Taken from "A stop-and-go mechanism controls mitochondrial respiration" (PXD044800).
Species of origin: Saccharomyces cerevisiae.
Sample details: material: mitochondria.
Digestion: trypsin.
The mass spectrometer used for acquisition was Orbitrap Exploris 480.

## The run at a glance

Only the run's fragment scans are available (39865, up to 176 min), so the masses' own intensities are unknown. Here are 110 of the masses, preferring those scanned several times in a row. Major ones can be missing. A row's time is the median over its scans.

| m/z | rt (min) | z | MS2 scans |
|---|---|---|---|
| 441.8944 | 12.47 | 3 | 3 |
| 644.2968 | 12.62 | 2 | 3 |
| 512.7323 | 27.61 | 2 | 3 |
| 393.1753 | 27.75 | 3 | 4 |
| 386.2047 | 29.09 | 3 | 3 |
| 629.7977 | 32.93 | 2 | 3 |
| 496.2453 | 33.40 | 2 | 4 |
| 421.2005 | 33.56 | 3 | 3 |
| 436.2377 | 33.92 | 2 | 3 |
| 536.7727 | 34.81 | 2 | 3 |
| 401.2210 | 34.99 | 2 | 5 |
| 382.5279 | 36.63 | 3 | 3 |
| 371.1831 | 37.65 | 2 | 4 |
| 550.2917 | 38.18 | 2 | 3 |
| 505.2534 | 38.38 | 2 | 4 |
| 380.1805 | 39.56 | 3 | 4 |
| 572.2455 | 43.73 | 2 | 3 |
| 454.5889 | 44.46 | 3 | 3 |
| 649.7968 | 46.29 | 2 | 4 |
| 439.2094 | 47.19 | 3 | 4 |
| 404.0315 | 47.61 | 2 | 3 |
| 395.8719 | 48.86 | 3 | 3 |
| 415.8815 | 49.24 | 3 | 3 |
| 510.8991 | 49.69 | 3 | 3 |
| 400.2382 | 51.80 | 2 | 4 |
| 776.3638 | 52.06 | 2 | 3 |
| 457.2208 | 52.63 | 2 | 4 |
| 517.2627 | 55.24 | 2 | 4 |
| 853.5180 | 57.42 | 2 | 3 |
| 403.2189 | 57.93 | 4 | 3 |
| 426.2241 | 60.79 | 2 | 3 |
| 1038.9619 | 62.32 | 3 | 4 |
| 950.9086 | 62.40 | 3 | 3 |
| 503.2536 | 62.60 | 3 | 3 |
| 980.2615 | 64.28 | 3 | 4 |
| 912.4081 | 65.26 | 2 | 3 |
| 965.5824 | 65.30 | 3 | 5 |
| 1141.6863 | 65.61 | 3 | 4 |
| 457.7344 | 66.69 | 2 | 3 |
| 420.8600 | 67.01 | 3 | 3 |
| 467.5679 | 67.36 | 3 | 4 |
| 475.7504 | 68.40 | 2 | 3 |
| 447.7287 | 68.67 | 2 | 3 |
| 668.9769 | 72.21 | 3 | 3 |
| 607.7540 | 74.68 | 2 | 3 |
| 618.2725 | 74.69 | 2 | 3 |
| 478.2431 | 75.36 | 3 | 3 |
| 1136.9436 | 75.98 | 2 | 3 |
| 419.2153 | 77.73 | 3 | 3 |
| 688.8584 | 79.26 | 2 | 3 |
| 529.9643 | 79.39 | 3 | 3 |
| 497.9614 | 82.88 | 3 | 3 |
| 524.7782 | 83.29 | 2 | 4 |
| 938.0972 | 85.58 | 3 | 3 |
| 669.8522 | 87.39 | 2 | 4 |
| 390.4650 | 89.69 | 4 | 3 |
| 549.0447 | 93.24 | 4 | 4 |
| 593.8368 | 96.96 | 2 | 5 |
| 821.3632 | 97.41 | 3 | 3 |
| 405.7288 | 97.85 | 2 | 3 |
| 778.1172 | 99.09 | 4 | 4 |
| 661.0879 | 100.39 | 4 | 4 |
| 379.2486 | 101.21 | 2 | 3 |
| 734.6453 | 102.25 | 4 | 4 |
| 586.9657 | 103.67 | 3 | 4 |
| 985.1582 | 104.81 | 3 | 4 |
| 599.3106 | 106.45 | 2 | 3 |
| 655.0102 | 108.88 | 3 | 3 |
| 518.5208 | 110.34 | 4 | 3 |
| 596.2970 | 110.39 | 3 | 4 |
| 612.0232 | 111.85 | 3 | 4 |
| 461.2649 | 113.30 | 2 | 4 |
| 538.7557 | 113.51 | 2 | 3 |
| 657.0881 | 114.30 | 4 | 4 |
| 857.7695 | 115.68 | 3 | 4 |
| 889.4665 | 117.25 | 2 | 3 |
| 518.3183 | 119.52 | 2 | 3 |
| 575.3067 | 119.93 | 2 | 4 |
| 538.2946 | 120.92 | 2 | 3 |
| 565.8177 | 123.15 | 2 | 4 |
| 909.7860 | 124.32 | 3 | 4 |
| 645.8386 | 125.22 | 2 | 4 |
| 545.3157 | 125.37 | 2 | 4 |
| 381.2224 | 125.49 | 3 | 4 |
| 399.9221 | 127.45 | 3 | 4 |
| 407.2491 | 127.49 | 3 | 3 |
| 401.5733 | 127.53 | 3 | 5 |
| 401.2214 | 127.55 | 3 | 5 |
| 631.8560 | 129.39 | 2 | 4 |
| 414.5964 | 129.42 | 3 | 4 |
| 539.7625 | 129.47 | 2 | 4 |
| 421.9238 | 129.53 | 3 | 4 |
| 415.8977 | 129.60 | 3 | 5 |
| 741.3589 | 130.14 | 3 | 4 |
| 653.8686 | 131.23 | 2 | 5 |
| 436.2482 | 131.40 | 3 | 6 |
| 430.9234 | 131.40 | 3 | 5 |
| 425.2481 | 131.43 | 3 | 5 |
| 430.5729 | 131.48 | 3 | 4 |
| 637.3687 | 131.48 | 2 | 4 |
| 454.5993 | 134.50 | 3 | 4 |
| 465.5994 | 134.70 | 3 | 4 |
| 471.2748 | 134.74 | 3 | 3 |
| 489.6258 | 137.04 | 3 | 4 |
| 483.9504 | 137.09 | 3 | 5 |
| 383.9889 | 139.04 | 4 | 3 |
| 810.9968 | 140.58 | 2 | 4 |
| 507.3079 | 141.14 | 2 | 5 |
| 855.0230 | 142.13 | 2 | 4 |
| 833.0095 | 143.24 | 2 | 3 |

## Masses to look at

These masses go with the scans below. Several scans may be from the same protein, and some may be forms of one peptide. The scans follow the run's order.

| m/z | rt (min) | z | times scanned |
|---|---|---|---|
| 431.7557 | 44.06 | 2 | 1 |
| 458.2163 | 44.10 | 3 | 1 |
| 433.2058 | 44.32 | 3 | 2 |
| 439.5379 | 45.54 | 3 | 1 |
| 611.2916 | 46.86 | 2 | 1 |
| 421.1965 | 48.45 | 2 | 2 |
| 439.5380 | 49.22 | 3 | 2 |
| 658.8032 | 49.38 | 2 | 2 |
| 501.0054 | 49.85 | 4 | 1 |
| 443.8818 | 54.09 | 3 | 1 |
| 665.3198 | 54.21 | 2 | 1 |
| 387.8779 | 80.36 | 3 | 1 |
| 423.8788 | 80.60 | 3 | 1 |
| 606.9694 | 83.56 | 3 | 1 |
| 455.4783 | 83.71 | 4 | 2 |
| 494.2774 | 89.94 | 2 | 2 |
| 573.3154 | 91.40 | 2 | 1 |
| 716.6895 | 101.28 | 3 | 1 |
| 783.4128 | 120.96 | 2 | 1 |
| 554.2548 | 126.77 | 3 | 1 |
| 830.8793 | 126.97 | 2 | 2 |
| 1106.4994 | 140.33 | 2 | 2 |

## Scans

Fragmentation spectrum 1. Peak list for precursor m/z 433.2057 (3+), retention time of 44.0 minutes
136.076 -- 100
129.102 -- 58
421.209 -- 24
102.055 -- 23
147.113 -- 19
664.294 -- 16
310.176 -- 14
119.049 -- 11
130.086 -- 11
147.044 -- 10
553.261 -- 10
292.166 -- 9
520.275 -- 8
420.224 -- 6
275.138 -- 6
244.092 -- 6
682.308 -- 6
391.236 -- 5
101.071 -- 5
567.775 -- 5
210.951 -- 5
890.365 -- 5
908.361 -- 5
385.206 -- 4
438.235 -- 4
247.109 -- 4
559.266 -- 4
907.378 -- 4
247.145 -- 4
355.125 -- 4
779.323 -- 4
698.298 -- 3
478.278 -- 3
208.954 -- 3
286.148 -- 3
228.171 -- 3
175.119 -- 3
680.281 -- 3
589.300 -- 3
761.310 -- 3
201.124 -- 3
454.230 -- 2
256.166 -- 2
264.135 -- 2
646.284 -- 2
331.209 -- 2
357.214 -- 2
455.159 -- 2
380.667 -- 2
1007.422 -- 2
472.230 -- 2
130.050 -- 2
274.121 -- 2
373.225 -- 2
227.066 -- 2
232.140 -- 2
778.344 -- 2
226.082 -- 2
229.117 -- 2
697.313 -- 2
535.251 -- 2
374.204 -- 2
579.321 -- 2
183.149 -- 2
Interpretation: YKVENE[Dehydrated]DQYK
Confidence in the match: 0.70
Lower-ranked matches: YKVENED[Dehydrated]QYK (0.20)
From: Cytochrome c oxidase subunit 6, mitochondrial (COX6, P00427)
Assignments for the leading candidate: [(136.076, "immonium Y"), (129.102, "y1-H2O+"), (421.209, "y3-NH3+"), (102.055, "immonium E"), (147.113, "y1+"), (664.294, "y5+"), (310.176, "y2+"), (130.086, "y1-NH3+"), (553.261, "y4+"), (292.166, "b2+"), (520.275, "b4+"), (420.224, "y3-H2O+"), (275.138, "b2-NH3+"), (244.092, "internal EN"), (391.236, "b3+"), (101.071, "immonium Q"), (567.775, "y9++"), (438.235, "y3+"), (559.266, "y9-NH3++"), (907.378, "y7+"), (355.125, "internal ENE[Dehydrated]"), (228.171, "internal KV"), (761.310, "y6-NH3+"), (201.124, "internal VE-CO"), (646.284, "y5-H2O+"), (357.214, "internal KVE"), (380.667, "y6-H2O++"), (373.225, "b3-H2O+"), (227.066, "internal E[Dehydrated]D"), (778.344, "y6+"), (226.082, "internal NE[Dehydrated]"), (229.117, "internal VE"), (535.251, "y4-H2O+"), (374.204, "b3-NH3+")]

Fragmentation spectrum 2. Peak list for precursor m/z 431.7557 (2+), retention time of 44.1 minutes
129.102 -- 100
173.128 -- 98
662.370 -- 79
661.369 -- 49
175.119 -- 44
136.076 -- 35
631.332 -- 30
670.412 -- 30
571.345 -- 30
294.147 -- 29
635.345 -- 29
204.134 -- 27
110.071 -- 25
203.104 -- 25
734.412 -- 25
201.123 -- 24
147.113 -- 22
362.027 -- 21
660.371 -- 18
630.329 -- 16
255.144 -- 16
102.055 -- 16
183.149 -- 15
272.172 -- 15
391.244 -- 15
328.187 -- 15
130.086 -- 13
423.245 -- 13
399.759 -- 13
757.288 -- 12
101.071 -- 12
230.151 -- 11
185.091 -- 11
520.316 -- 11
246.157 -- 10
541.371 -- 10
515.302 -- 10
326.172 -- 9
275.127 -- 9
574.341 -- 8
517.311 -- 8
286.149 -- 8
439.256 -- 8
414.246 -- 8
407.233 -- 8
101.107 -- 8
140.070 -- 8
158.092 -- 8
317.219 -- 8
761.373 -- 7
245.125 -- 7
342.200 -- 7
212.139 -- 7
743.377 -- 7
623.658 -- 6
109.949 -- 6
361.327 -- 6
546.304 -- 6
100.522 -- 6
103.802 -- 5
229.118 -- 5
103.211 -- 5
Interpretation: KVDLIM[Oxidation]K
Confidence in the match: 0.99
From: Probable 2-methylcitrate dehydratase (PDH1, Q12428)
Assignments: [(129.102, "y1-H2O+"), (670.412, "y6-CH4SO+"), (571.345, "y5-CH4SO+"), (294.147, "y2+"), (635.345, "y5+"), (734.412, "y6+"), (147.113, "y1+"), (130.086, "y1-NH3+"), (423.245, "prec-NH3++"), (399.759, "prec-CH4SO++"), (230.151, "y2-CH4SO+"), (520.316, "y4+"), (326.172, "b3-NH3+"), (439.256, "b4-NH3+"), (407.233, "y3+"), (101.107, "a1+")]

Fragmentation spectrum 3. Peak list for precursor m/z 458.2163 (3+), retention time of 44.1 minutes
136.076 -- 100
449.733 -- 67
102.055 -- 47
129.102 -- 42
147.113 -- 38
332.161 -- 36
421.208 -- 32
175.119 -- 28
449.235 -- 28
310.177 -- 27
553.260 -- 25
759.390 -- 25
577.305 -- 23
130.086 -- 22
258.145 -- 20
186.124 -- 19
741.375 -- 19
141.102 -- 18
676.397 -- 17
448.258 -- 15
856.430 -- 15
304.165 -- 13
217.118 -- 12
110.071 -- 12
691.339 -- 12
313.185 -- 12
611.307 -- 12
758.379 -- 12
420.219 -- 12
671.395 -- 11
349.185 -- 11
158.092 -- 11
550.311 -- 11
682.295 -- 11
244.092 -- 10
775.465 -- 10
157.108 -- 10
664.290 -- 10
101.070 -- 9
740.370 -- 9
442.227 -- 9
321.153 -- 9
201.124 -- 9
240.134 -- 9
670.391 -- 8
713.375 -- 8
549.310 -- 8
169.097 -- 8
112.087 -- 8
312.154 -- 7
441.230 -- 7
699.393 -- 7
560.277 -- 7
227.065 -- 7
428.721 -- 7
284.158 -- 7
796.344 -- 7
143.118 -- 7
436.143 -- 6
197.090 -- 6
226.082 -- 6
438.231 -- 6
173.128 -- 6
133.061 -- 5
Interpretation: [Carbamidomethyl]-YKVENEDQYK
Confidence in the match: 0.40
Lower-ranked matches: YK[Carbamidomethyl]VENEDQYK (0.35); anything else (0.25)
From: Cytochrome c oxidase subunit 6, mitochondrial (COX6, P00427), if the peptide is right
Assignments for the leading candidate: [(136.076, "immonium Y"), (102.055, "immonium E"), (129.102, "y1-H2O+"), (147.113, "y1+"), (332.161, "b2-NH3+"), (421.208, "y3-NH3+"), (310.177, "y2+"), (553.260, "y4+"), (577.305, "b4+"), (130.086, "y1-NH3+"), (448.258, "b3+"), (691.339, "b5+"), (349.185, "b2+"), (682.295, "y5+"), (664.290, "y5-H2O+"), (101.070, "immonium Q"), (560.277, "b4-NH3+"), (796.344, "y6+"), (438.231, "y3+")]

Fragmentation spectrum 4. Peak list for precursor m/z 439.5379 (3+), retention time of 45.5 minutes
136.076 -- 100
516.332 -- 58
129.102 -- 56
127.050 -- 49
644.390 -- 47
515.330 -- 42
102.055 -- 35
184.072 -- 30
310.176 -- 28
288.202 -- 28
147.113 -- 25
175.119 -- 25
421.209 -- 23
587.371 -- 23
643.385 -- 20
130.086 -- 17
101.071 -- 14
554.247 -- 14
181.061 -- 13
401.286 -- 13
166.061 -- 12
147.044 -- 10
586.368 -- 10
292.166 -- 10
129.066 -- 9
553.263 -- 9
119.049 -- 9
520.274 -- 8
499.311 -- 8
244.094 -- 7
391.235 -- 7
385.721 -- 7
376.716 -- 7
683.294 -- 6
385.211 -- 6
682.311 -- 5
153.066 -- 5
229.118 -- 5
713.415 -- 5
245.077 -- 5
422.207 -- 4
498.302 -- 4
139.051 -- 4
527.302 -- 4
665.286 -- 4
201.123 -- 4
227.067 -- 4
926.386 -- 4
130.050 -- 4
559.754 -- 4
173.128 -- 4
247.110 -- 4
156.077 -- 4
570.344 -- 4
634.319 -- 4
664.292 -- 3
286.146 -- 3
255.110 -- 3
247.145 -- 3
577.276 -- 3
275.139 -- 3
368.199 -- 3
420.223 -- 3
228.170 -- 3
Interpretation: YKVENEDQ[Deamidated]YK
Confidence in the match: 0.50
Lower-ranked matches: YKVEN[Deamidated]EDQYK (0.40)
From: Cytochrome c oxidase subunit 6, mitochondrial (COX6, P00427)
Assignments for the leading candidate: [(136.076, "immonium Y"), (129.102, "y1-H2O+"), (102.055, "immonium E"), (310.176, "y2+"), (147.113, "y1+"), (421.209, "y3-H2O+"), (130.086, "y1-NH3+"), (554.247, "y4+"), (292.166, "b2+"), (520.274, "b4+"), (391.235, "b3+"), (683.294, "y5+"), (665.286, "y5-H2O+"), (926.386, "y7+"), (634.319, "b5+"), (577.276, "y9++"), (275.139, "b2-NH3+")]

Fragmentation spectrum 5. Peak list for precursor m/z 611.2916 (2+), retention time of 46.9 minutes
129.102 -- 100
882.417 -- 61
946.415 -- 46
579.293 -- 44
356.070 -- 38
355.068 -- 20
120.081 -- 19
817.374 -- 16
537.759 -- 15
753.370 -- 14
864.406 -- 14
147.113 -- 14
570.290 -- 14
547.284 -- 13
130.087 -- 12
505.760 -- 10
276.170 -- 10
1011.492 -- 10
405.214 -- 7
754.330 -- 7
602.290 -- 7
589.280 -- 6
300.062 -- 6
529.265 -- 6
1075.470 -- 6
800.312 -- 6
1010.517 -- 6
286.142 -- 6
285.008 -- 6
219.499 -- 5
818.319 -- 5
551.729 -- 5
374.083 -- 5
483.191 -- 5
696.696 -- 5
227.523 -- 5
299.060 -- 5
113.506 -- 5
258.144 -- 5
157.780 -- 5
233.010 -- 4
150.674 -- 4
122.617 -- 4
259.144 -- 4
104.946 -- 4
Interpretation: unassigned

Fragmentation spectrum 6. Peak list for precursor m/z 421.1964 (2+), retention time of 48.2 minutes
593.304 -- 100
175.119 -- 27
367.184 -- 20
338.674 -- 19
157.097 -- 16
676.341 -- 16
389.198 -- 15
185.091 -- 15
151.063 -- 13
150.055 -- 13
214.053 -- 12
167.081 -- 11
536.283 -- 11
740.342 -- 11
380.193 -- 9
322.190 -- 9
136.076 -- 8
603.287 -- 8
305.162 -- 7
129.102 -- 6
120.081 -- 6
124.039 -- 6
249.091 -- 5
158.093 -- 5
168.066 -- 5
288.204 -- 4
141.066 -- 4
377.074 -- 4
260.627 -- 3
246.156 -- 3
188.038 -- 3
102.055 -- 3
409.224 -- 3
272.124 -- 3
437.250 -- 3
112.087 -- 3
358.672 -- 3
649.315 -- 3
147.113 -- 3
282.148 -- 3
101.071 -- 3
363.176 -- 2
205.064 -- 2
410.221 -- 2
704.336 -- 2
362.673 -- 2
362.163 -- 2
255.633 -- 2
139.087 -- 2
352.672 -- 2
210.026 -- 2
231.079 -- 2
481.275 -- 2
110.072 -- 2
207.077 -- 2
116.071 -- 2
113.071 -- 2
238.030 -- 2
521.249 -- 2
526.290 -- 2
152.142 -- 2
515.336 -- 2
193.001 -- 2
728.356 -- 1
Interpretation: TM[Oxidation]GDVFR
Confidence in the match: 0.99
From: Mitochondrial distribution and morphology protein 38 (MDM38, Q08179)
Assignments: [(593.304, "y5+"), (175.119, "y1+"), (676.341, "y6-CH4SO+"), (389.198, "prec-CH4SO++"), (185.091, "b2-CH4SO+"), (536.283, "y4+"), (740.342, "y6+"), (322.190, "y2+"), (305.162, "y2-NH3+"), (120.081, "immonium F"), (249.091, "b2+"), (158.093, "y1-NH3+"), (272.124, "internal GDV"), (112.087, "immonium R-NH3"), (362.163, "y6-NH3++"), (231.079, "b2-H2O+")]

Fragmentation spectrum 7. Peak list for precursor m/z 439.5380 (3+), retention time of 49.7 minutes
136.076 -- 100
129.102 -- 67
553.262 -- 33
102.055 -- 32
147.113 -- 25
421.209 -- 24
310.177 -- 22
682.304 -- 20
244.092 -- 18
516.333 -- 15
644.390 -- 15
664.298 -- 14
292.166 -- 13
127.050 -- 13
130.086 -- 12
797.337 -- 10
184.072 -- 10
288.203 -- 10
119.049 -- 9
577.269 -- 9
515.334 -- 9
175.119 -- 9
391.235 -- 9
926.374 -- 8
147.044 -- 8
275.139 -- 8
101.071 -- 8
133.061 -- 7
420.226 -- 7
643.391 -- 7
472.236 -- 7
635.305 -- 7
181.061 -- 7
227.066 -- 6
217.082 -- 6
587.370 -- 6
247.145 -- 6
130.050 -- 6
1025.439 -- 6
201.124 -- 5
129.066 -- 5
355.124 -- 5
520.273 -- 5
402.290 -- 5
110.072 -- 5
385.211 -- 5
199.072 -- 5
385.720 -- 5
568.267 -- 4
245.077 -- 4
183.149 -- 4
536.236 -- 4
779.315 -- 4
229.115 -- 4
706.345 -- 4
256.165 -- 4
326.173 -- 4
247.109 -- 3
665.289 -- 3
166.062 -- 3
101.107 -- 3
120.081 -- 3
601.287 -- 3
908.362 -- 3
Interpretation: YKVEN[Deamidated]EDQYK
Confidence in the match: 0.99
From: Cytochrome c oxidase subunit 6, mitochondrial (COX6, P00427)
Assignments: [(136.076, "immonium Y"), (129.102, "y1-H2O+"), (553.262, "y4+"), (102.055, "immonium E"), (147.113, "y1+"), (421.209, "y3-NH3+"), (310.177, "y2+"), (682.304, "y5+"), (244.092, "internal DQ"), (664.298, "y5-H2O+"), (292.166, "b2+"), (130.086, "y1-NH3+"), (797.337, "y6+"), (577.269, "y9++"), (391.235, "b3+"), (926.374, "y7+"), (275.139, "b2-NH3+"), (101.071, "immonium Q"), (420.226, "y3-H2O+"), (635.305, "b5+"), (227.066, "internal EN[Deamidated]-H2O"), (217.082, "internal EN[Deamidated]-CO"), (1025.439, "y8+"), (520.273, "b4+"), (568.267, "y9-H2O++"), (245.077, "internal EN[Deamidated]"), (536.236, "y4-NH3+"), (779.315, "y6-H2O+"), (101.107, "immonium K"), (908.362, "y7-H2O+")]

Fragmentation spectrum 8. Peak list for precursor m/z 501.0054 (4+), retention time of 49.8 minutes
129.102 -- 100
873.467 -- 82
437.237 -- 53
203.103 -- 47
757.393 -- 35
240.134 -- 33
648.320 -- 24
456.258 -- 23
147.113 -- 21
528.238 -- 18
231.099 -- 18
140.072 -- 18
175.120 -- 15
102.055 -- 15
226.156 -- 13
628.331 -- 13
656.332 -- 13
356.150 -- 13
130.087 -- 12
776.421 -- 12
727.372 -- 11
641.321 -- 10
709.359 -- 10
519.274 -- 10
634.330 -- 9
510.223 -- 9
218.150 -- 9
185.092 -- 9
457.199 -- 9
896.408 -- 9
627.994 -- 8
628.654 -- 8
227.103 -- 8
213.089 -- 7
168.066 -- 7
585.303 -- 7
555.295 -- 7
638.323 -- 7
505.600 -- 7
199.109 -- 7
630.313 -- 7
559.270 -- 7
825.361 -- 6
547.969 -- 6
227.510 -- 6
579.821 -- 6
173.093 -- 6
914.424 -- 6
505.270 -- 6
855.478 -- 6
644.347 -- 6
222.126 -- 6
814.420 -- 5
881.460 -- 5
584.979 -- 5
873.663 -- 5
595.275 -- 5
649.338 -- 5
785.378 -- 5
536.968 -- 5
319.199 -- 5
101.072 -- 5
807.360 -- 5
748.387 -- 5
Interpretation: TEEKPEETAIPKEEATAK
Confidence in the match: 0.99
From: Mitochondrial distribution and morphology protein 38 (MDM38, Q08179)
Assignments: [(129.102, "y1-H2O+"), (873.467, "y8+"), (437.237, "y8++"), (203.103, "a2+"), (757.393, "y14++"), (648.320, "y6+"), (147.113, "y1+"), (231.099, "b2+"), (102.055, "immonium E"), (226.156, "internal KP"), (130.087, "y1-NH3+"), (776.421, "y7+"), (519.274, "y5+"), (218.150, "y2+"), (227.103, "internal PE"), (213.089, "b2-H2O+"), (505.600, "y14+++ iso1"), (199.109, "internal PE-CO"), (630.313, "y6-H2O+"), (825.361, "b7-H2O+"), (547.969, "y15+++"), (579.821, "y11++"), (173.093, "internal TA"), (505.270, "y14+++"), (644.347, "y12++"), (319.199, "y3+"), (748.387, "y14-H2O++")]

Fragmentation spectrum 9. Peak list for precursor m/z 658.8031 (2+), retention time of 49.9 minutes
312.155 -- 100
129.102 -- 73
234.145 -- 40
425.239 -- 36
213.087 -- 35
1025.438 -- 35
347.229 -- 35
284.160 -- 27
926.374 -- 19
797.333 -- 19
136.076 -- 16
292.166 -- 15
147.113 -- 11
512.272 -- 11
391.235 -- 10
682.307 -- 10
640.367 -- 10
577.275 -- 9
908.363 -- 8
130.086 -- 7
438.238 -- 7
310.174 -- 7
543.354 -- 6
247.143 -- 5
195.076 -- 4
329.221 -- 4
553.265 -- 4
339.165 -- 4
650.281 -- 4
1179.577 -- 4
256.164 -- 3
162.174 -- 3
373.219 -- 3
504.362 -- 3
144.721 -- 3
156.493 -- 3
Same neutral mass as scan 7, in a different charge state and at about the same time. Shared peaks include that scan's y1+, y2+, y4+, y5+, y6+, y7+, y8+ and y9++.
Interpretation: YKVEN[Deamidated]EDQYK
Confidence in the match: 0.99
From: Cytochrome c oxidase subunit 6, mitochondrial (COX6, P00427)
Assignments: [(129.102, "y1-H2O+"), (1025.438, "y8+"), (926.374, "y7+"), (797.333, "y6+"), (136.076, "immonium Y"), (292.166, "b2+"), (147.113, "y1+"), (391.235, "b3+"), (682.307, "y5+"), (577.275, "y9++"), (908.363, "y7-H2O+"), (130.086, "y1-NH3+"), (438.238, "y3+"), (310.174, "y2+"), (553.265, "y4+"), (373.219, "b3-H2O+")]

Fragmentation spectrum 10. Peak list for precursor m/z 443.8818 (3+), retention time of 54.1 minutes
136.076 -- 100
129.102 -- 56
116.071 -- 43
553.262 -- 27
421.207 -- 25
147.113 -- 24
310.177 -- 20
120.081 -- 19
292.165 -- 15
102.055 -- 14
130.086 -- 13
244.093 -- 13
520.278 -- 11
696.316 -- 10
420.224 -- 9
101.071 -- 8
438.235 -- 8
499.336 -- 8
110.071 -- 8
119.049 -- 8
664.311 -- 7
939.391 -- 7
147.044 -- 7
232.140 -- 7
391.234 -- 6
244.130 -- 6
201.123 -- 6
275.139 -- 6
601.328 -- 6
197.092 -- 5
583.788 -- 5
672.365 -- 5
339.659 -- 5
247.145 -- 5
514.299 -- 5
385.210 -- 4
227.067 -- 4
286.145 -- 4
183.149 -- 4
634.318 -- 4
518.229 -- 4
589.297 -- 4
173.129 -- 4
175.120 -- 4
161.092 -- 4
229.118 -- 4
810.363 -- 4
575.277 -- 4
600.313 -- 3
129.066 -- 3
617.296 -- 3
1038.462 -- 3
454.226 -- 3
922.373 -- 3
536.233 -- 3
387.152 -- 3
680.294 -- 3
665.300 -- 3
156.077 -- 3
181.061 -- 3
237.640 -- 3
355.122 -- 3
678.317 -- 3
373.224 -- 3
Compared with scan 7, this peptide measures about 13.03 Da heavier. Recurring here: scan 7's b2+, b3+, b4+, y1+, y2+ and y4+. Moved by the same mass, divided by the ion's charge: scan 7's y6+ to 810.363, y8+ to 1038.462, y9++ to 583.788.
Interpretation: YKVENE[Methyl]DQYK
Confidence in the match: 0.90
From: Cytochrome c oxidase subunit 6, mitochondrial (COX6, P00427)
Assignments: [(136.076, "immonium Y"), (129.102, "y1-H2O+"), (553.262, "y4+"), (421.207, "y3-NH3+"), (147.113, "y1+"), (310.177, "y2+"), (292.165, "b2+"), (102.055, "immonium E"), (130.086, "y1-NH3+"), (244.093, "internal EN"), (520.278, "b4+"), (696.316, "y5+"), (420.224, "y3-H2O+"), (101.071, "immonium Q"), (438.235, "y3+"), (391.234, "b3+"), (201.123, "internal VE-CO"), (275.139, "b2-NH3+"), (583.788, "y9++"), (339.659, "y5-H2O++"), (634.318, "b5+"), (229.118, "internal VE"), (810.363, "y6+"), (575.277, "y9-NH3++"), (617.296, "b5-NH3+"), (1038.462, "y8+"), (922.373, "y7-NH3+"), (536.233, "y4-NH3+"), (387.152, "internal ENE[Methyl]"), (678.317, "y5-H2O+"), (373.224, "b3-H2O+")]

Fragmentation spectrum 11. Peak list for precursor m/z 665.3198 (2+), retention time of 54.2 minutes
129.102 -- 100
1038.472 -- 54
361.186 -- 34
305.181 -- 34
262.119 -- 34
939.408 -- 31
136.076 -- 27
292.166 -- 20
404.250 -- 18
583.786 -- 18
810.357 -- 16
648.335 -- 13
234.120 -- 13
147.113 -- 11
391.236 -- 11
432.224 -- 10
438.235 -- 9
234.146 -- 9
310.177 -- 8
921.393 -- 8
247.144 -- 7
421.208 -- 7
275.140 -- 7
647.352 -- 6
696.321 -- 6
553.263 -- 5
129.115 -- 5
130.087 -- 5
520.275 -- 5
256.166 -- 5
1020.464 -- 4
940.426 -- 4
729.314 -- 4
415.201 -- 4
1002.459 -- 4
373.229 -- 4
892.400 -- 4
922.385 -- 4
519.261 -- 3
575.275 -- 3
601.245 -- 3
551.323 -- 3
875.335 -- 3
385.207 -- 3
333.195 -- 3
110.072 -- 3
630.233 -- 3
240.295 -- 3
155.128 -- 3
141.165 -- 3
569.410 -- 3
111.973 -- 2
The same neutral mass as scan 10, in a different charge state and at about the same time. Recurring here: that scan's y1+, y2+, y3+, y4+, y5+, y6+, y8+ and y9++.
Interpretation: YKVENE[Methyl]DQYK
Confidence in the match: 0.85
Lower-ranked matches: anything else (0.15)
From: Cytochrome c oxidase subunit 6, mitochondrial (COX6, P00427)
Assignments: [(129.102, "y1-H2O+"), (1038.472, "y8+"), (939.408, "y7+"), (136.076, "immonium Y"), (292.166, "b2+"), (583.786, "y9++"), (810.357, "y6+"), (147.113, "y1+"), (391.236, "b3+"), (438.235, "y3+"), (310.177, "y2+"), (921.393, "y7-H2O+"), (421.208, "y3-NH3+"), (275.140, "b2-NH3+"), (696.321, "y5+"), (553.263, "y4+"), (130.087, "y1-NH3+"), (520.275, "b4+"), (1020.464, "b8+"), (1002.459, "b8-H2O+"), (373.229, "b3-H2O+"), (892.400, "b7+"), (922.385, "y7-NH3+"), (575.275, "y9-NH3++")]

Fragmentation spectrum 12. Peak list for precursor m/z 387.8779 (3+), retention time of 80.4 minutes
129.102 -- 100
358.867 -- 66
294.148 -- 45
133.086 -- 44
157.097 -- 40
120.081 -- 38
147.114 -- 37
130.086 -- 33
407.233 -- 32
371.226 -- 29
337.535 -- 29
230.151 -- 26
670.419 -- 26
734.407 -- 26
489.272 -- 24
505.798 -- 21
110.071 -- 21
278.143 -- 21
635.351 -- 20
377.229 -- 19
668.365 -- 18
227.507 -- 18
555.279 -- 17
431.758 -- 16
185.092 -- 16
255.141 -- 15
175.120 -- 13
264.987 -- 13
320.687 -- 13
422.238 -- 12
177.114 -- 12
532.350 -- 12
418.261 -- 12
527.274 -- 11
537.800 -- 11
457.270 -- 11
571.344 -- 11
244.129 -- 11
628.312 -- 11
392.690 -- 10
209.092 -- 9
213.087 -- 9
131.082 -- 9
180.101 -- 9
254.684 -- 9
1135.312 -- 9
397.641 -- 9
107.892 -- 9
Compared with scan 2, the neutral mass is about 299.12 Da heavier. Recurring here: that scan's y1+, y2+, y3+, y5+ and y6+.
Interpretation: SPDKVDLIM[Oxidation]K
Confidence in the match: 0.99
From: Probable 2-methylcitrate dehydratase (PDH1, Q12428)
Assignments: [(129.102, "y1-H2O+"), (358.867, "y9+++"), (294.148, "y2+"), (157.097, "a2+"), (147.114, "y1+"), (130.086, "y1-NH3+"), (407.233, "y3+"), (230.151, "y2-CH4SO+"), (670.419, "y6-CH4SO+"), (734.407, "y6+"), (489.272, "y8++"), (505.798, "y9-CH4SO++"), (635.351, "y5+"), (668.365, "internal PDKVDL"), (555.279, "internal PDKVD"), (431.758, "y7++"), (185.092, "b2+"), (255.141, "b5-H2O++"), (527.274, "b5+"), (537.800, "y9++"), (457.270, "y8-CH4SO++"), (571.344, "y5-CH4SO+")]

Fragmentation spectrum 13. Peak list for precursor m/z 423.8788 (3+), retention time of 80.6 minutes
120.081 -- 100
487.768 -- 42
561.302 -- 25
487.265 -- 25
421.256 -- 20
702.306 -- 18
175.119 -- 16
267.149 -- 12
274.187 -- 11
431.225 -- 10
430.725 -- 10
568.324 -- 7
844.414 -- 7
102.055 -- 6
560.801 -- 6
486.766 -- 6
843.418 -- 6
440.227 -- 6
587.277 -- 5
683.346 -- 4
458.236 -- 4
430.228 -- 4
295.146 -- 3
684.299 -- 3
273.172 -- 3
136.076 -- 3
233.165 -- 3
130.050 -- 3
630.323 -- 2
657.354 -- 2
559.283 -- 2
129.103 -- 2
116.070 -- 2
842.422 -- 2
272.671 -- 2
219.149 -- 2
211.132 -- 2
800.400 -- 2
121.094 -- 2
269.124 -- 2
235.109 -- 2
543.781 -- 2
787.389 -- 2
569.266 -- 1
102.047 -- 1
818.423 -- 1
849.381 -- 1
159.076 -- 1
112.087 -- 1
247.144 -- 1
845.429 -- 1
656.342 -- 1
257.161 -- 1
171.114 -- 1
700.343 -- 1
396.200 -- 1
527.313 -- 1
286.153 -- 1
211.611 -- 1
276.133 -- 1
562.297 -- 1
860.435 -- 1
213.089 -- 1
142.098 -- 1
Interpretation: ERATEDFFVR
Confidence in the match: 0.99
From: F(1)-ATPase inhibitor IF(1), mitochondrial (INH1, P01097)
Assignments: [(120.081, "immonium F"), (421.256, "y3+"), (702.306, "b6+"), (175.119, "y1+"), (267.149, "internal FF-CO"), (274.187, "y2+"), (568.324, "y4+"), (102.055, "a1+"), (440.227, "b4-H2O+"), (587.277, "b5+"), (683.346, "y5+"), (458.236, "b4+"), (295.146, "internal FF"), (684.299, "b6-H2O+"), (559.283, "a5+"), (219.149, "internal FV-CO"), (211.132, "y3++"), (269.124, "b2-NH3+"), (569.266, "b5-H2O+"), (849.381, "b7+"), (112.087, "immonium R-NH3"), (247.144, "internal FV"), (257.161, "y2-NH3+"), (286.153, "b2+")]

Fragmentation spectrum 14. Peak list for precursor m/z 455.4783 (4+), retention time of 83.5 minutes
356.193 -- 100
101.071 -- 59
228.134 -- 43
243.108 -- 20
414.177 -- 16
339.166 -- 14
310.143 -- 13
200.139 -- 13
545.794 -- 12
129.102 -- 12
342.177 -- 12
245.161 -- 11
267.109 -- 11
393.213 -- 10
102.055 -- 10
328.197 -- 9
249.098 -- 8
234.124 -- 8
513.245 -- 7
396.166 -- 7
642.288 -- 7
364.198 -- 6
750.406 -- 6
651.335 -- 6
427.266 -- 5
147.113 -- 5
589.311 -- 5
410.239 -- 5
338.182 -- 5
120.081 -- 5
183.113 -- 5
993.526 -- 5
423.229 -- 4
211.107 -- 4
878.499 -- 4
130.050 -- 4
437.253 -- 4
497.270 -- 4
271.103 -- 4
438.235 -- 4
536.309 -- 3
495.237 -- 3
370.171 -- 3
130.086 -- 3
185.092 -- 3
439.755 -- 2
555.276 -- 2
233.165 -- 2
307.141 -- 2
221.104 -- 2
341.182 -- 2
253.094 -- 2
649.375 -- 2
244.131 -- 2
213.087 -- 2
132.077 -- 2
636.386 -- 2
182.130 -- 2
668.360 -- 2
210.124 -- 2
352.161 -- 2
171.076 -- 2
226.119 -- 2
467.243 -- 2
Interpretation: EHFVESPDKVDLIM[Dioxidation]K
Confidence in the match: 0.90
From: Probable 2-methylcitrate dehydratase (PDH1, Q12428)
Assignments: [(414.177, "b3+"), (310.143, "y2+"), (545.794, "y9++"), (129.102, "y1-H2O+"), (267.109, "b2+"), (393.213, "y10+++"), (102.055, "a1+"), (249.098, "b2-H2O+"), (513.245, "b4+"), (396.166, "b3-H2O+"), (642.288, "b5+"), (364.198, "y9+++"), (750.406, "y6+"), (651.335, "y5+"), (147.113, "y1+"), (589.311, "y10++"), (120.081, "immonium F"), (993.526, "y8+"), (423.229, "y3+"), (878.499, "y7+"), (497.270, "y8++"), (536.309, "y4+"), (495.237, "b4-H2O+"), (130.086, "y1-NH3+"), (439.755, "y7++"), (555.276, "internal PDKVD"), (341.182, "internal PDK"), (668.360, "internal PDKVDL")]

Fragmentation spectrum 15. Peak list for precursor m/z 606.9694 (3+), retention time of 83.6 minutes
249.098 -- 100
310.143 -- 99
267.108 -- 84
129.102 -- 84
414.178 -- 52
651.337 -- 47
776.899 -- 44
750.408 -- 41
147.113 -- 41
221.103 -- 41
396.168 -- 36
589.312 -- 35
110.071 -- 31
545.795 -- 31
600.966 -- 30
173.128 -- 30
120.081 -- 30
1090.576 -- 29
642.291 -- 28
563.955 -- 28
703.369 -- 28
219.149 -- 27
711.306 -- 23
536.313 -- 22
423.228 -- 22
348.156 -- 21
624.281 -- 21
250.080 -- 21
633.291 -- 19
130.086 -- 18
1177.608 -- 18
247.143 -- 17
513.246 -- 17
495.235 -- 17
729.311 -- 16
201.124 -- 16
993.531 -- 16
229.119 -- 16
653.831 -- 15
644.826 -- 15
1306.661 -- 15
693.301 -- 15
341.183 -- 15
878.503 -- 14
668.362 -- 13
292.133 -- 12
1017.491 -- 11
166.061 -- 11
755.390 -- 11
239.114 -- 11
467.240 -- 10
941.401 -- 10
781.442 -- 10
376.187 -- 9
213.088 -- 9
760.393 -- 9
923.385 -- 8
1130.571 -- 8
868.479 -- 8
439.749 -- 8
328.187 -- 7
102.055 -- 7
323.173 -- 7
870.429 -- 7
The same neutral mass as scan 14, at another charge and at about the same time. Shared peaks include scan 14's y4+, y5+, y6+, y7+, y7++, y8+, y9++ and y10++.
Interpretation: EHFVESPDKVDLIM[Dioxidation]K
Confidence in the match: 0.90
From: Probable 2-methylcitrate dehydratase (PDH1, Q12428)
Assignments: [(249.098, "b2-H2O+"), (310.143, "y2+"), (267.108, "b2+"), (129.102, "y1-H2O+"), (414.178, "b3+"), (651.337, "y5+"), (776.899, "y13++"), (750.408, "y6+"), (147.113, "y1+"), (396.168, "b3-H2O+"), (589.312, "y10++"), (110.071, "immonium H"), (545.795, "y9++"), (600.966, "prec-H2O+++"), (120.081, "immonium F"), (1090.576, "y9+"), (642.291, "b5+"), (563.955, "y14+++"), (703.369, "y12++"), (219.149, "internal FV-CO"), (711.306, "b6-H2O+"), (536.313, "y4+"), (423.228, "y3+"), (624.281, "b5-H2O+"), (633.291, "b11-H2O++"), (130.086, "y1-NH3+"), (1177.608, "y10+"), (247.143, "internal FV"), (513.246, "b4+"), (495.235, "b4-H2O+"), (729.311, "b6+"), (201.124, "internal VE-CO"), (993.531, "y8+"), (229.119, "internal VE"), (653.831, "y11++"), (644.826, "y11-H2O++"), (1306.661, "y11+"), (341.183, "internal PDK"), (878.503, "y7+"), (668.362, "internal PDKVDL"), (292.133, "y2-H2O+"), (755.390, "b13++"), (239.114, "a2+"), (941.401, "b8+"), (376.187, "internal FVE"), (213.088, "internal PD"), (923.385, "b8-H2O+"), (439.749, "y7++"), (328.187, "internal VDL"), (102.055, "a1+")]

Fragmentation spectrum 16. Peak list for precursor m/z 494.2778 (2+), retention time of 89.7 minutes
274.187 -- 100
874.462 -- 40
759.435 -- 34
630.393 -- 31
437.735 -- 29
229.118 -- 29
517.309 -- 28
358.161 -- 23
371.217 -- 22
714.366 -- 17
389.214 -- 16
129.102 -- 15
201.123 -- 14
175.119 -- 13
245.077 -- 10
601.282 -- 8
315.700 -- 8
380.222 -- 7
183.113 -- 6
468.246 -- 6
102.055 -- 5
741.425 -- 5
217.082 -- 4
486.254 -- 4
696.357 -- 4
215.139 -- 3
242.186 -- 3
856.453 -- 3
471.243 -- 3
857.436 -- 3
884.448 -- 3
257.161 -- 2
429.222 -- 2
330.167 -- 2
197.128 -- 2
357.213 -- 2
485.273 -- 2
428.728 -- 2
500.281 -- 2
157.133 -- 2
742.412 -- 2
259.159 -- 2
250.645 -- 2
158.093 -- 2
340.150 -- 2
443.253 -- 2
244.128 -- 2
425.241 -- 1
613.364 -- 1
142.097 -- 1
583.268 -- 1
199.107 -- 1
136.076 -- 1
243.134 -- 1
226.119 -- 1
Interpretation: LDELKDVR
Confidence in the match: 0.99
From: Cytochrome c oxidase subunit 6, mitochondrial (COX6, P00427)
Assignments: [(274.187, "y2+"), (874.462, "y7+"), (759.435, "y6+"), (630.393, "y5+"), (437.735, "y7++"), (229.118, "b2+"), (517.309, "y4+"), (358.161, "b3+"), (371.217, "y6-H2O++"), (714.366, "b6+"), (389.214, "y3+"), (201.123, "a2+"), (175.119, "y1+"), (245.077, "internal DE"), (315.700, "y5++"), (380.222, "y6++"), (102.055, "immonium E"), (741.425, "y6-H2O+"), (217.082, "internal DE-CO"), (486.254, "internal DELK"), (696.357, "b6-H2O+"), (215.139, "internal EL-CO"), (242.186, "internal LK"), (856.453, "y7-H2O+"), (471.243, "b4+"), (857.436, "y7-NH3+"), (257.161, "y2-NH3+"), (429.222, "y7-NH3++"), (330.167, "a3+"), (357.213, "internal LKD"), (485.273, "prec-H2O++"), (428.728, "y7-H2O++"), (500.281, "y4-NH3+"), (742.412, "y6-NH3+"), (259.159, "y4++"), (250.645, "y4-NH3++"), (158.093, "y1-NH3+"), (340.150, "b3-H2O+"), (443.253, "a4+"), (244.128, "internal KD"), (613.364, "y5-NH3+"), (243.134, "internal EL")]

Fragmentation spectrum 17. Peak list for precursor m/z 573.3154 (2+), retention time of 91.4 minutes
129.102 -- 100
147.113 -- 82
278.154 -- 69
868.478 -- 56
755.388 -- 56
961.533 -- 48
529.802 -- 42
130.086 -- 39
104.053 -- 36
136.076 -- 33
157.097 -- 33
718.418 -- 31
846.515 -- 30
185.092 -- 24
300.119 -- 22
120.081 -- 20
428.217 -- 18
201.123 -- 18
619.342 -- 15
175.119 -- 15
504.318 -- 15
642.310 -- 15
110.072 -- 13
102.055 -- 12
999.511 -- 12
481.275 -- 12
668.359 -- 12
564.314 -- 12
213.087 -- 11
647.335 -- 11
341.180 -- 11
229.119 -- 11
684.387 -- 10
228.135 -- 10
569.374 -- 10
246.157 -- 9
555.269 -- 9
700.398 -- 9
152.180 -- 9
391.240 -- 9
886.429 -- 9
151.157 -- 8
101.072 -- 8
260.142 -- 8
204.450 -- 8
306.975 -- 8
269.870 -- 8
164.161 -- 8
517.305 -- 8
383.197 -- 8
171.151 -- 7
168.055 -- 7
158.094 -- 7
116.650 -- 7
Compared with scan 12, this peptide measures about 16.00 Da lighter. Shared peaks include scan 12's b2+ and y1+. Shifted by that mass, divided by the ion's charge: that scan's y2+ to 278.154, y3+ to 391.240, y5+ to 619.342, y6+ to 718.418, y8++ to 481.275.
Interpretation: SPDKVDLIMK
Confidence in the match: 0.99
From: Probable 2-methylcitrate dehydratase (PDH1, Q12428)
Assignments: [(129.102, "y1-H2O+"), (147.113, "y1+"), (278.154, "y2+"), (868.478, "b8+"), (755.388, "b7+"), (961.533, "y8+"), (529.802, "y9++"), (130.086, "y1-NH3+"), (104.053, "immonium M"), (157.097, "a2+"), (718.418, "y6+"), (846.515, "y7+"), (185.092, "b2+"), (300.119, "b3+"), (428.217, "b4+"), (201.123, "internal DL-CO"), (619.342, "y5+"), (504.318, "y4+"), (642.310, "b6+"), (999.511, "b9+"), (481.275, "y8++"), (668.359, "internal PDKVDL"), (564.314, "prec-H2O++"), (213.087, "internal PD"), (341.180, "internal PDK"), (229.119, "internal DL"), (700.398, "y6-H2O+"), (391.240, "y3+"), (260.142, "y2-H2O+")]

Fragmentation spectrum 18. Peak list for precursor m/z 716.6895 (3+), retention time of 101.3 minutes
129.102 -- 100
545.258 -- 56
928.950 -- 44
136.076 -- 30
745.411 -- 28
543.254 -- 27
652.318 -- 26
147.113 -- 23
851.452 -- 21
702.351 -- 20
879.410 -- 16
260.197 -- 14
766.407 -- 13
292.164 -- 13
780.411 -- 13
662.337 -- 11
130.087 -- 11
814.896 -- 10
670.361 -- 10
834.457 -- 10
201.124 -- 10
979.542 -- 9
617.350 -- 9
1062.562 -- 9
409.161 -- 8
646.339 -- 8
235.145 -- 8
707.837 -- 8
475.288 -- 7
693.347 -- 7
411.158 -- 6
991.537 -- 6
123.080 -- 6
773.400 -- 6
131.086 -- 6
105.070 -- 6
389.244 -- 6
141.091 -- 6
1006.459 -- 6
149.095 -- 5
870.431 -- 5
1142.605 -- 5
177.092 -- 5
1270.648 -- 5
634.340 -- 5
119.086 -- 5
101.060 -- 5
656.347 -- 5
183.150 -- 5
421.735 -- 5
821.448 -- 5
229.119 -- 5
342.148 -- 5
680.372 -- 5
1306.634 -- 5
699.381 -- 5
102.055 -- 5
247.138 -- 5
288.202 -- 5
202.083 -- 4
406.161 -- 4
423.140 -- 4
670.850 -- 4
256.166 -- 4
Interpretation: YKVENEDQYKAYLDELK
Confidence in the match: 0.99
From: Cytochrome c oxidase subunit 6, mitochondrial (COX6, P00427)
Assignments: [(129.102, "y1-H2O+"), (928.950, "y15++"), (136.076, "immonium Y"), (147.113, "y1+"), (851.452, "y7+"), (879.410, "y14++"), (260.197, "y2+"), (292.164, "b2+"), (780.411, "y6+"), (662.337, "y16+++"), (130.087, "y1-NH3+"), (814.896, "y13++"), (979.542, "y8+"), (617.350, "y5+"), (693.347, "y11++"), (389.244, "y3+"), (1006.459, "b8+"), (1142.605, "y9+"), (1270.648, "y10+"), (102.055, "immonium E")]

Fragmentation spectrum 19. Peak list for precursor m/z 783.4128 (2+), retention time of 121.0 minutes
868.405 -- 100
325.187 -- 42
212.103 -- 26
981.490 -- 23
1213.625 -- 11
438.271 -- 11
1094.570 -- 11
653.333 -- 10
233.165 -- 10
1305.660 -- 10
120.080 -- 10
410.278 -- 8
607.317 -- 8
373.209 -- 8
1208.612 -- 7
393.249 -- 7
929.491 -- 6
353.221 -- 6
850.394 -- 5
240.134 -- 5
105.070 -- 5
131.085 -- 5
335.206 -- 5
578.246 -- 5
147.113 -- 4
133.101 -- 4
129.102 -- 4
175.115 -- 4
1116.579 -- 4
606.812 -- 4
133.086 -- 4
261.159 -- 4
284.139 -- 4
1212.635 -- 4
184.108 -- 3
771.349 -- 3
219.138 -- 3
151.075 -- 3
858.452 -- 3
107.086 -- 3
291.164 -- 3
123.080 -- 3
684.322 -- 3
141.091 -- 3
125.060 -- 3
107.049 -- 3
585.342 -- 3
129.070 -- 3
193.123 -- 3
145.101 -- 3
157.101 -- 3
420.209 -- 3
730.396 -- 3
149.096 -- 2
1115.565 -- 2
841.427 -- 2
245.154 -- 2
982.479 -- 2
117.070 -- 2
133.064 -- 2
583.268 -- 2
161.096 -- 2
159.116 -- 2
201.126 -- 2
Interpretation: LFPNLLPSTYESGK
Confidence in the match: 0.99
From: Mitochondrial distribution and morphology protein 38 (MDM38, Q08179)
Assignments: [(868.405, "y8+"), (325.187, "internal PNL"), (212.103, "internal PN"), (981.490, "y9+"), (438.271, "internal PNLL"), (1094.570, "y10+"), (653.333, "y12++"), (233.165, "a2+"), (1305.660, "y12+"), (120.080, "immonium F"), (1208.612, "y11+"), (850.394, "y8-H2O+"), (578.246, "internal PSTYE"), (147.113, "y1+"), (129.102, "y1-H2O+"), (261.159, "b2+"), (184.108, "internal PN-CO"), (771.349, "y7+"), (291.164, "y3+"), (684.322, "y6+"), (585.342, "b5+"), (420.209, "y4+"), (583.268, "y5+")]

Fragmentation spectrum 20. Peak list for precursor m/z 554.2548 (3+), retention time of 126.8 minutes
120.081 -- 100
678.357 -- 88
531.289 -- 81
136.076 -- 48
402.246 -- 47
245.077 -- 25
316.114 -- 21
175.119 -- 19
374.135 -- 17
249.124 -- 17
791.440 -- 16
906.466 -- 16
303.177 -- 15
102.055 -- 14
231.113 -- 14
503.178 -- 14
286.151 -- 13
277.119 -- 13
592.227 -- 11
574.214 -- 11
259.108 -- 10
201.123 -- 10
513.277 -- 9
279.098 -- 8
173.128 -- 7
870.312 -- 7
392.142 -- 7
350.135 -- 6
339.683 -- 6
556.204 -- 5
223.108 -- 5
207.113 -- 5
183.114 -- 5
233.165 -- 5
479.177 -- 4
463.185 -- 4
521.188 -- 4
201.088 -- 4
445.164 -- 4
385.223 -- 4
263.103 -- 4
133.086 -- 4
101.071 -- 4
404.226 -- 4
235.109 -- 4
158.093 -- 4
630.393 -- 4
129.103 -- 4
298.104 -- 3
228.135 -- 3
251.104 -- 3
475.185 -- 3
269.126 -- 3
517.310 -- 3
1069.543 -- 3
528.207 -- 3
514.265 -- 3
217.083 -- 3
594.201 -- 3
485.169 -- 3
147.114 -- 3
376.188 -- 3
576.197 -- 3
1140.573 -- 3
Interpretation: EFDEAYDLFEVQR
Confidence in the match: 0.99
From: Cytochrome c oxidase subunit 6, mitochondrial (COX6, P00427)
Assignments: [(120.081, "immonium F"), (678.357, "y5+"), (531.289, "y4+"), (136.076, "immonium Y"), (402.246, "y3+"), (245.077, "internal DE"), (316.114, "internal DEA"), (175.119, "y1+"), (374.135, "b3-H2O+"), (249.124, "a2+"), (791.440, "y6+"), (906.466, "y7+"), (303.177, "y2+"), (102.055, "a1+"), (503.178, "b4-H2O+"), (286.151, "y2-NH3+"), (277.119, "b2+"), (592.227, "b5+"), (574.214, "b5-H2O+"), (259.108, "b2-H2O+"), (513.277, "y4-H2O+"), (279.098, "internal YD"), (870.312, "b7+"), (392.142, "b3+"), (350.135, "internal AYD"), (339.683, "y5++"), (207.113, "internal AY-CO"), (479.177, "internal DEAY"), (463.185, "internal FDEA"), (521.188, "b4+"), (201.088, "internal EA"), (385.223, "y3-NH3+"), (263.103, "internal FD"), (101.071, "immonium Q"), (235.109, "internal AY"), (158.093, "y1-NH3+"), (298.104, "internal DEA-H2O"), (228.135, "internal VQ"), (251.104, "internal YD-CO"), (1069.543, "y8+"), (514.265, "y4-NH3+"), (217.083, "internal DE-CO"), (376.188, "internal DLF"), (1140.573, "y9+")]

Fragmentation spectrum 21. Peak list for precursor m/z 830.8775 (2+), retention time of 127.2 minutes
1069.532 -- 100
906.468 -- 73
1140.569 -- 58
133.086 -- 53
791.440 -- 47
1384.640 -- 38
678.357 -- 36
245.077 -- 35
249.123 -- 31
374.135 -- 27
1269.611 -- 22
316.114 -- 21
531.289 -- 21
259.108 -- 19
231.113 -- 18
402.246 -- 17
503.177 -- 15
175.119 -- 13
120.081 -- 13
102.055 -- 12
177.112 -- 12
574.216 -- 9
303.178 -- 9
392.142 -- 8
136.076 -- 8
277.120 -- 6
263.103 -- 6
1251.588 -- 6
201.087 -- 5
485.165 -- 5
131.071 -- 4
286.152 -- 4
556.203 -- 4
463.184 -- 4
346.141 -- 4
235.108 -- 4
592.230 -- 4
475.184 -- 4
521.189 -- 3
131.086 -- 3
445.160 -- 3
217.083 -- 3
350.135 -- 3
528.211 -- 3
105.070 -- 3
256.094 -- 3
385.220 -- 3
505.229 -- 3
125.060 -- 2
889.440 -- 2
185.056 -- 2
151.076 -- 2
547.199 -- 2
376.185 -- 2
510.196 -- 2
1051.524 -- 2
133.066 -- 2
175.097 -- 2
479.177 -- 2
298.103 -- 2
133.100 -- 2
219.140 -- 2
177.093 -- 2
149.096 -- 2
Same neutral mass as scan 20, at another charge and at about the same time. Shared peaks include that scan's y2+, y3+, y4+, y5+, y6+, y7+, y8+ and y9+.
Interpretation: EFDEAYDLFEVQR
Confidence in the match: 0.99
From: Cytochrome c oxidase subunit 6, mitochondrial (COX6, P00427)
Assignments: [(1069.532, "y8+"), (906.468, "y7+"), (1140.569, "y9+"), (791.440, "y6+"), (1384.640, "y11+"), (678.357, "y5+"), (245.077, "internal DE"), (249.123, "a2+"), (374.135, "b3-H2O+"), (1269.611, "y10+"), (316.114, "internal DEA"), (531.289, "y4+"), (259.108, "b2-H2O+"), (402.246, "y3+"), (503.177, "b4-H2O+"), (175.119, "y1+"), (120.081, "immonium F"), (102.055, "a1+"), (574.216, "b5-H2O+"), (303.178, "y2+"), (392.142, "b3+"), (136.076, "immonium Y"), (277.120, "b2+"), (263.103, "internal FD"), (201.087, "internal EA"), (286.152, "y2-NH3+"), (463.184, "internal FDEA"), (235.108, "internal AY"), (592.230, "b5+"), (521.189, "b4+"), (217.083, "internal DE-CO"), (350.135, "internal AYD"), (385.220, "y3-NH3+"), (505.229, "internal DLFE"), (889.440, "y7-NH3+"), (376.185, "internal DLF"), (1051.524, "y8-H2O+"), (479.177, "internal DEAY"), (298.103, "internal DEA-H2O")]

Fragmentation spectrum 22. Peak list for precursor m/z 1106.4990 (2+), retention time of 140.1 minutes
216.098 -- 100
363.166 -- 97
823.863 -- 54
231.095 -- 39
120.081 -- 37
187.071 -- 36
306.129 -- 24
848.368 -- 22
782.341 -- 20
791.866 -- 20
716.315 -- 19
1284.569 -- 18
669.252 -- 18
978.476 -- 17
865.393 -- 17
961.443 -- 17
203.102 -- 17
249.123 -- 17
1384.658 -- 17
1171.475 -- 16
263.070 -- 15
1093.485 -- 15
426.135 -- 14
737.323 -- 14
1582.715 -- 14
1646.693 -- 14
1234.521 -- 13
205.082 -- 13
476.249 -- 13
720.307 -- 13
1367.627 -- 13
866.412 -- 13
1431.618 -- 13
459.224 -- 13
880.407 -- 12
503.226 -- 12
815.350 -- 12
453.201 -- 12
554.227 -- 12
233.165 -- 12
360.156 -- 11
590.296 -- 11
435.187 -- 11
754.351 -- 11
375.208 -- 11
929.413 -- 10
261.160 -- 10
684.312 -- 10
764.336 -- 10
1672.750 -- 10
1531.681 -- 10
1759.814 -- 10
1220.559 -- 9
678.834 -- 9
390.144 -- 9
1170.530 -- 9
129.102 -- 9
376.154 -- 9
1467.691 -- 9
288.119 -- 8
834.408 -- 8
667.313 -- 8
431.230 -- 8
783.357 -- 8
Interpretation: TNFLNM[Oxidation]QIDKYM[Oxidation]DLFTEG
Confidence in the match: 0.99
From: Probable 2-methylcitrate dehydratase (PDH1, Q12428)
Assignments: [(216.098, "b2+"), (363.166, "b3+"), (823.863, "b13++"), (120.081, "immonium F"), (187.071, "y2-H2O+"), (306.129, "y3+"), (848.368, "b7-NH3+"), (978.476, "b8+"), (865.393, "b7+"), (961.443, "b8-NH3+"), (249.123, "internal FT"), (1384.658, "b11+"), (263.070, "internal M[Oxidation]D"), (1093.485, "b9+"), (426.135, "internal YM[Oxidation]D"), (737.323, "b6+"), (1582.715, "b13-CH4SO+"), (1646.693, "b13+"), (1234.521, "y10+"), (205.082, "y2+"), (476.249, "b4+"), (720.307, "b6-NH3+"), (1367.627, "b11-NH3+"), (459.224, "b4-NH3+"), (880.407, "b14++"), (503.226, "internal LNM[Oxidation]Q"), (815.350, "b13-NH3++"), (453.201, "y4+"), (554.227, "internal DKYM[Oxidation]"), (233.165, "internal FL-CO"), (590.296, "b5+"), (435.187, "y4-H2O+"), (261.160, "internal FL"), (684.312, "b11-NH3++"), (1672.750, "y14-CH4SO+"), (1531.681, "b12+"), (1759.814, "b14+"), (390.144, "internal NM[Oxidation]Q"), (1170.530, "y10-CH4SO+"), (376.154, "internal M[Oxidation]DL"), (1467.691, "b12-CH4SO+"), (288.119, "y3-H2O+")]

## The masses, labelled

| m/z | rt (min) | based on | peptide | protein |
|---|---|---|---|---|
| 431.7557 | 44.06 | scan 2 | KVDLIM[Oxidation]K | PDH1 |
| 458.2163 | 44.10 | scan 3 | [Carbamidomethyl]-YKVENEDQYK (only a guess) | COX6, if the peptide is right |
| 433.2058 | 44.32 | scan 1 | YKVENE[Dehydrated]DQYK (site uncertain) | COX6 |
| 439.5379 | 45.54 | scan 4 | YKVENEDQ[Deamidated]YK (site uncertain) | COX6 |
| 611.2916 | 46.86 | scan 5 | unknown | - |
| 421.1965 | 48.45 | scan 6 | TM[Oxidation]GDVFR | MDM38 |
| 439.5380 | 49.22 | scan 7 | YKVEN[Deamidated]EDQYK | COX6 |
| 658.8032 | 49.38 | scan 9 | YKVEN[Deamidated]EDQYK | COX6 |
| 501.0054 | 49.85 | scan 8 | TEEKPEETAIPKEEATAK | MDM38 |
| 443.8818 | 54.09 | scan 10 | YKVENE[Methyl]DQYK | COX6 |
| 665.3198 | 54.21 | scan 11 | YKVENE[Methyl]DQYK | COX6 |
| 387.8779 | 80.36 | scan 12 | SPDKVDLIM[Oxidation]K | PDH1 |
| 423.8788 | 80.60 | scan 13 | ERATEDFFVR | INH1 |
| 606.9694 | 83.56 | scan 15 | EHFVESPDKVDLIM[Dioxidation]K | PDH1 |
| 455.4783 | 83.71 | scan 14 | EHFVESPDKVDLIM[Dioxidation]K | PDH1 |
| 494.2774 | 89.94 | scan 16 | LDELKDVR | COX6 |
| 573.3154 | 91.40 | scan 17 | SPDKVDLIMK | PDH1 |
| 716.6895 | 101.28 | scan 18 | YKVENEDQYKAYLDELK | COX6 |
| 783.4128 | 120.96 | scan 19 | LFPNLLPSTYESGK | MDM38 |
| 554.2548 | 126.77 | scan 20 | EFDEAYDLFEVQR | COX6 |
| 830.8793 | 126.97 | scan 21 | EFDEAYDLFEVQR | COX6 |
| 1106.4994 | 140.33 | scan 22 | TNFLNM[Oxidation]QIDKYM[Oxidation]DLFTEG | PDH1 |

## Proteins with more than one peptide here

- Scans 1, 4, 7, 9, 10, 11, 16, 18, 20 and 21: 4 peptides of Cytochrome c oxidase subunit 6, mitochondrial (COX6, P00427). These scans cover residues 59-71 and 113-132 of its 148 residues. Scan 3 may belong here too.
- Scans 2, 12, 14, 15, 17 and 22: 4 peptides of Probable 2-methylcitrate dehydratase (PDH1, Q12428). These scans cover residues 480-494 and 499-516 of its 516 residues.
- Scans 6, 8 and 19: 3 peptides of Mitochondrial distribution and morphology protein 38 (MDM38, Q08179). These scans cover residues 132-138, 161-174 and 437-454 of its 573 residues.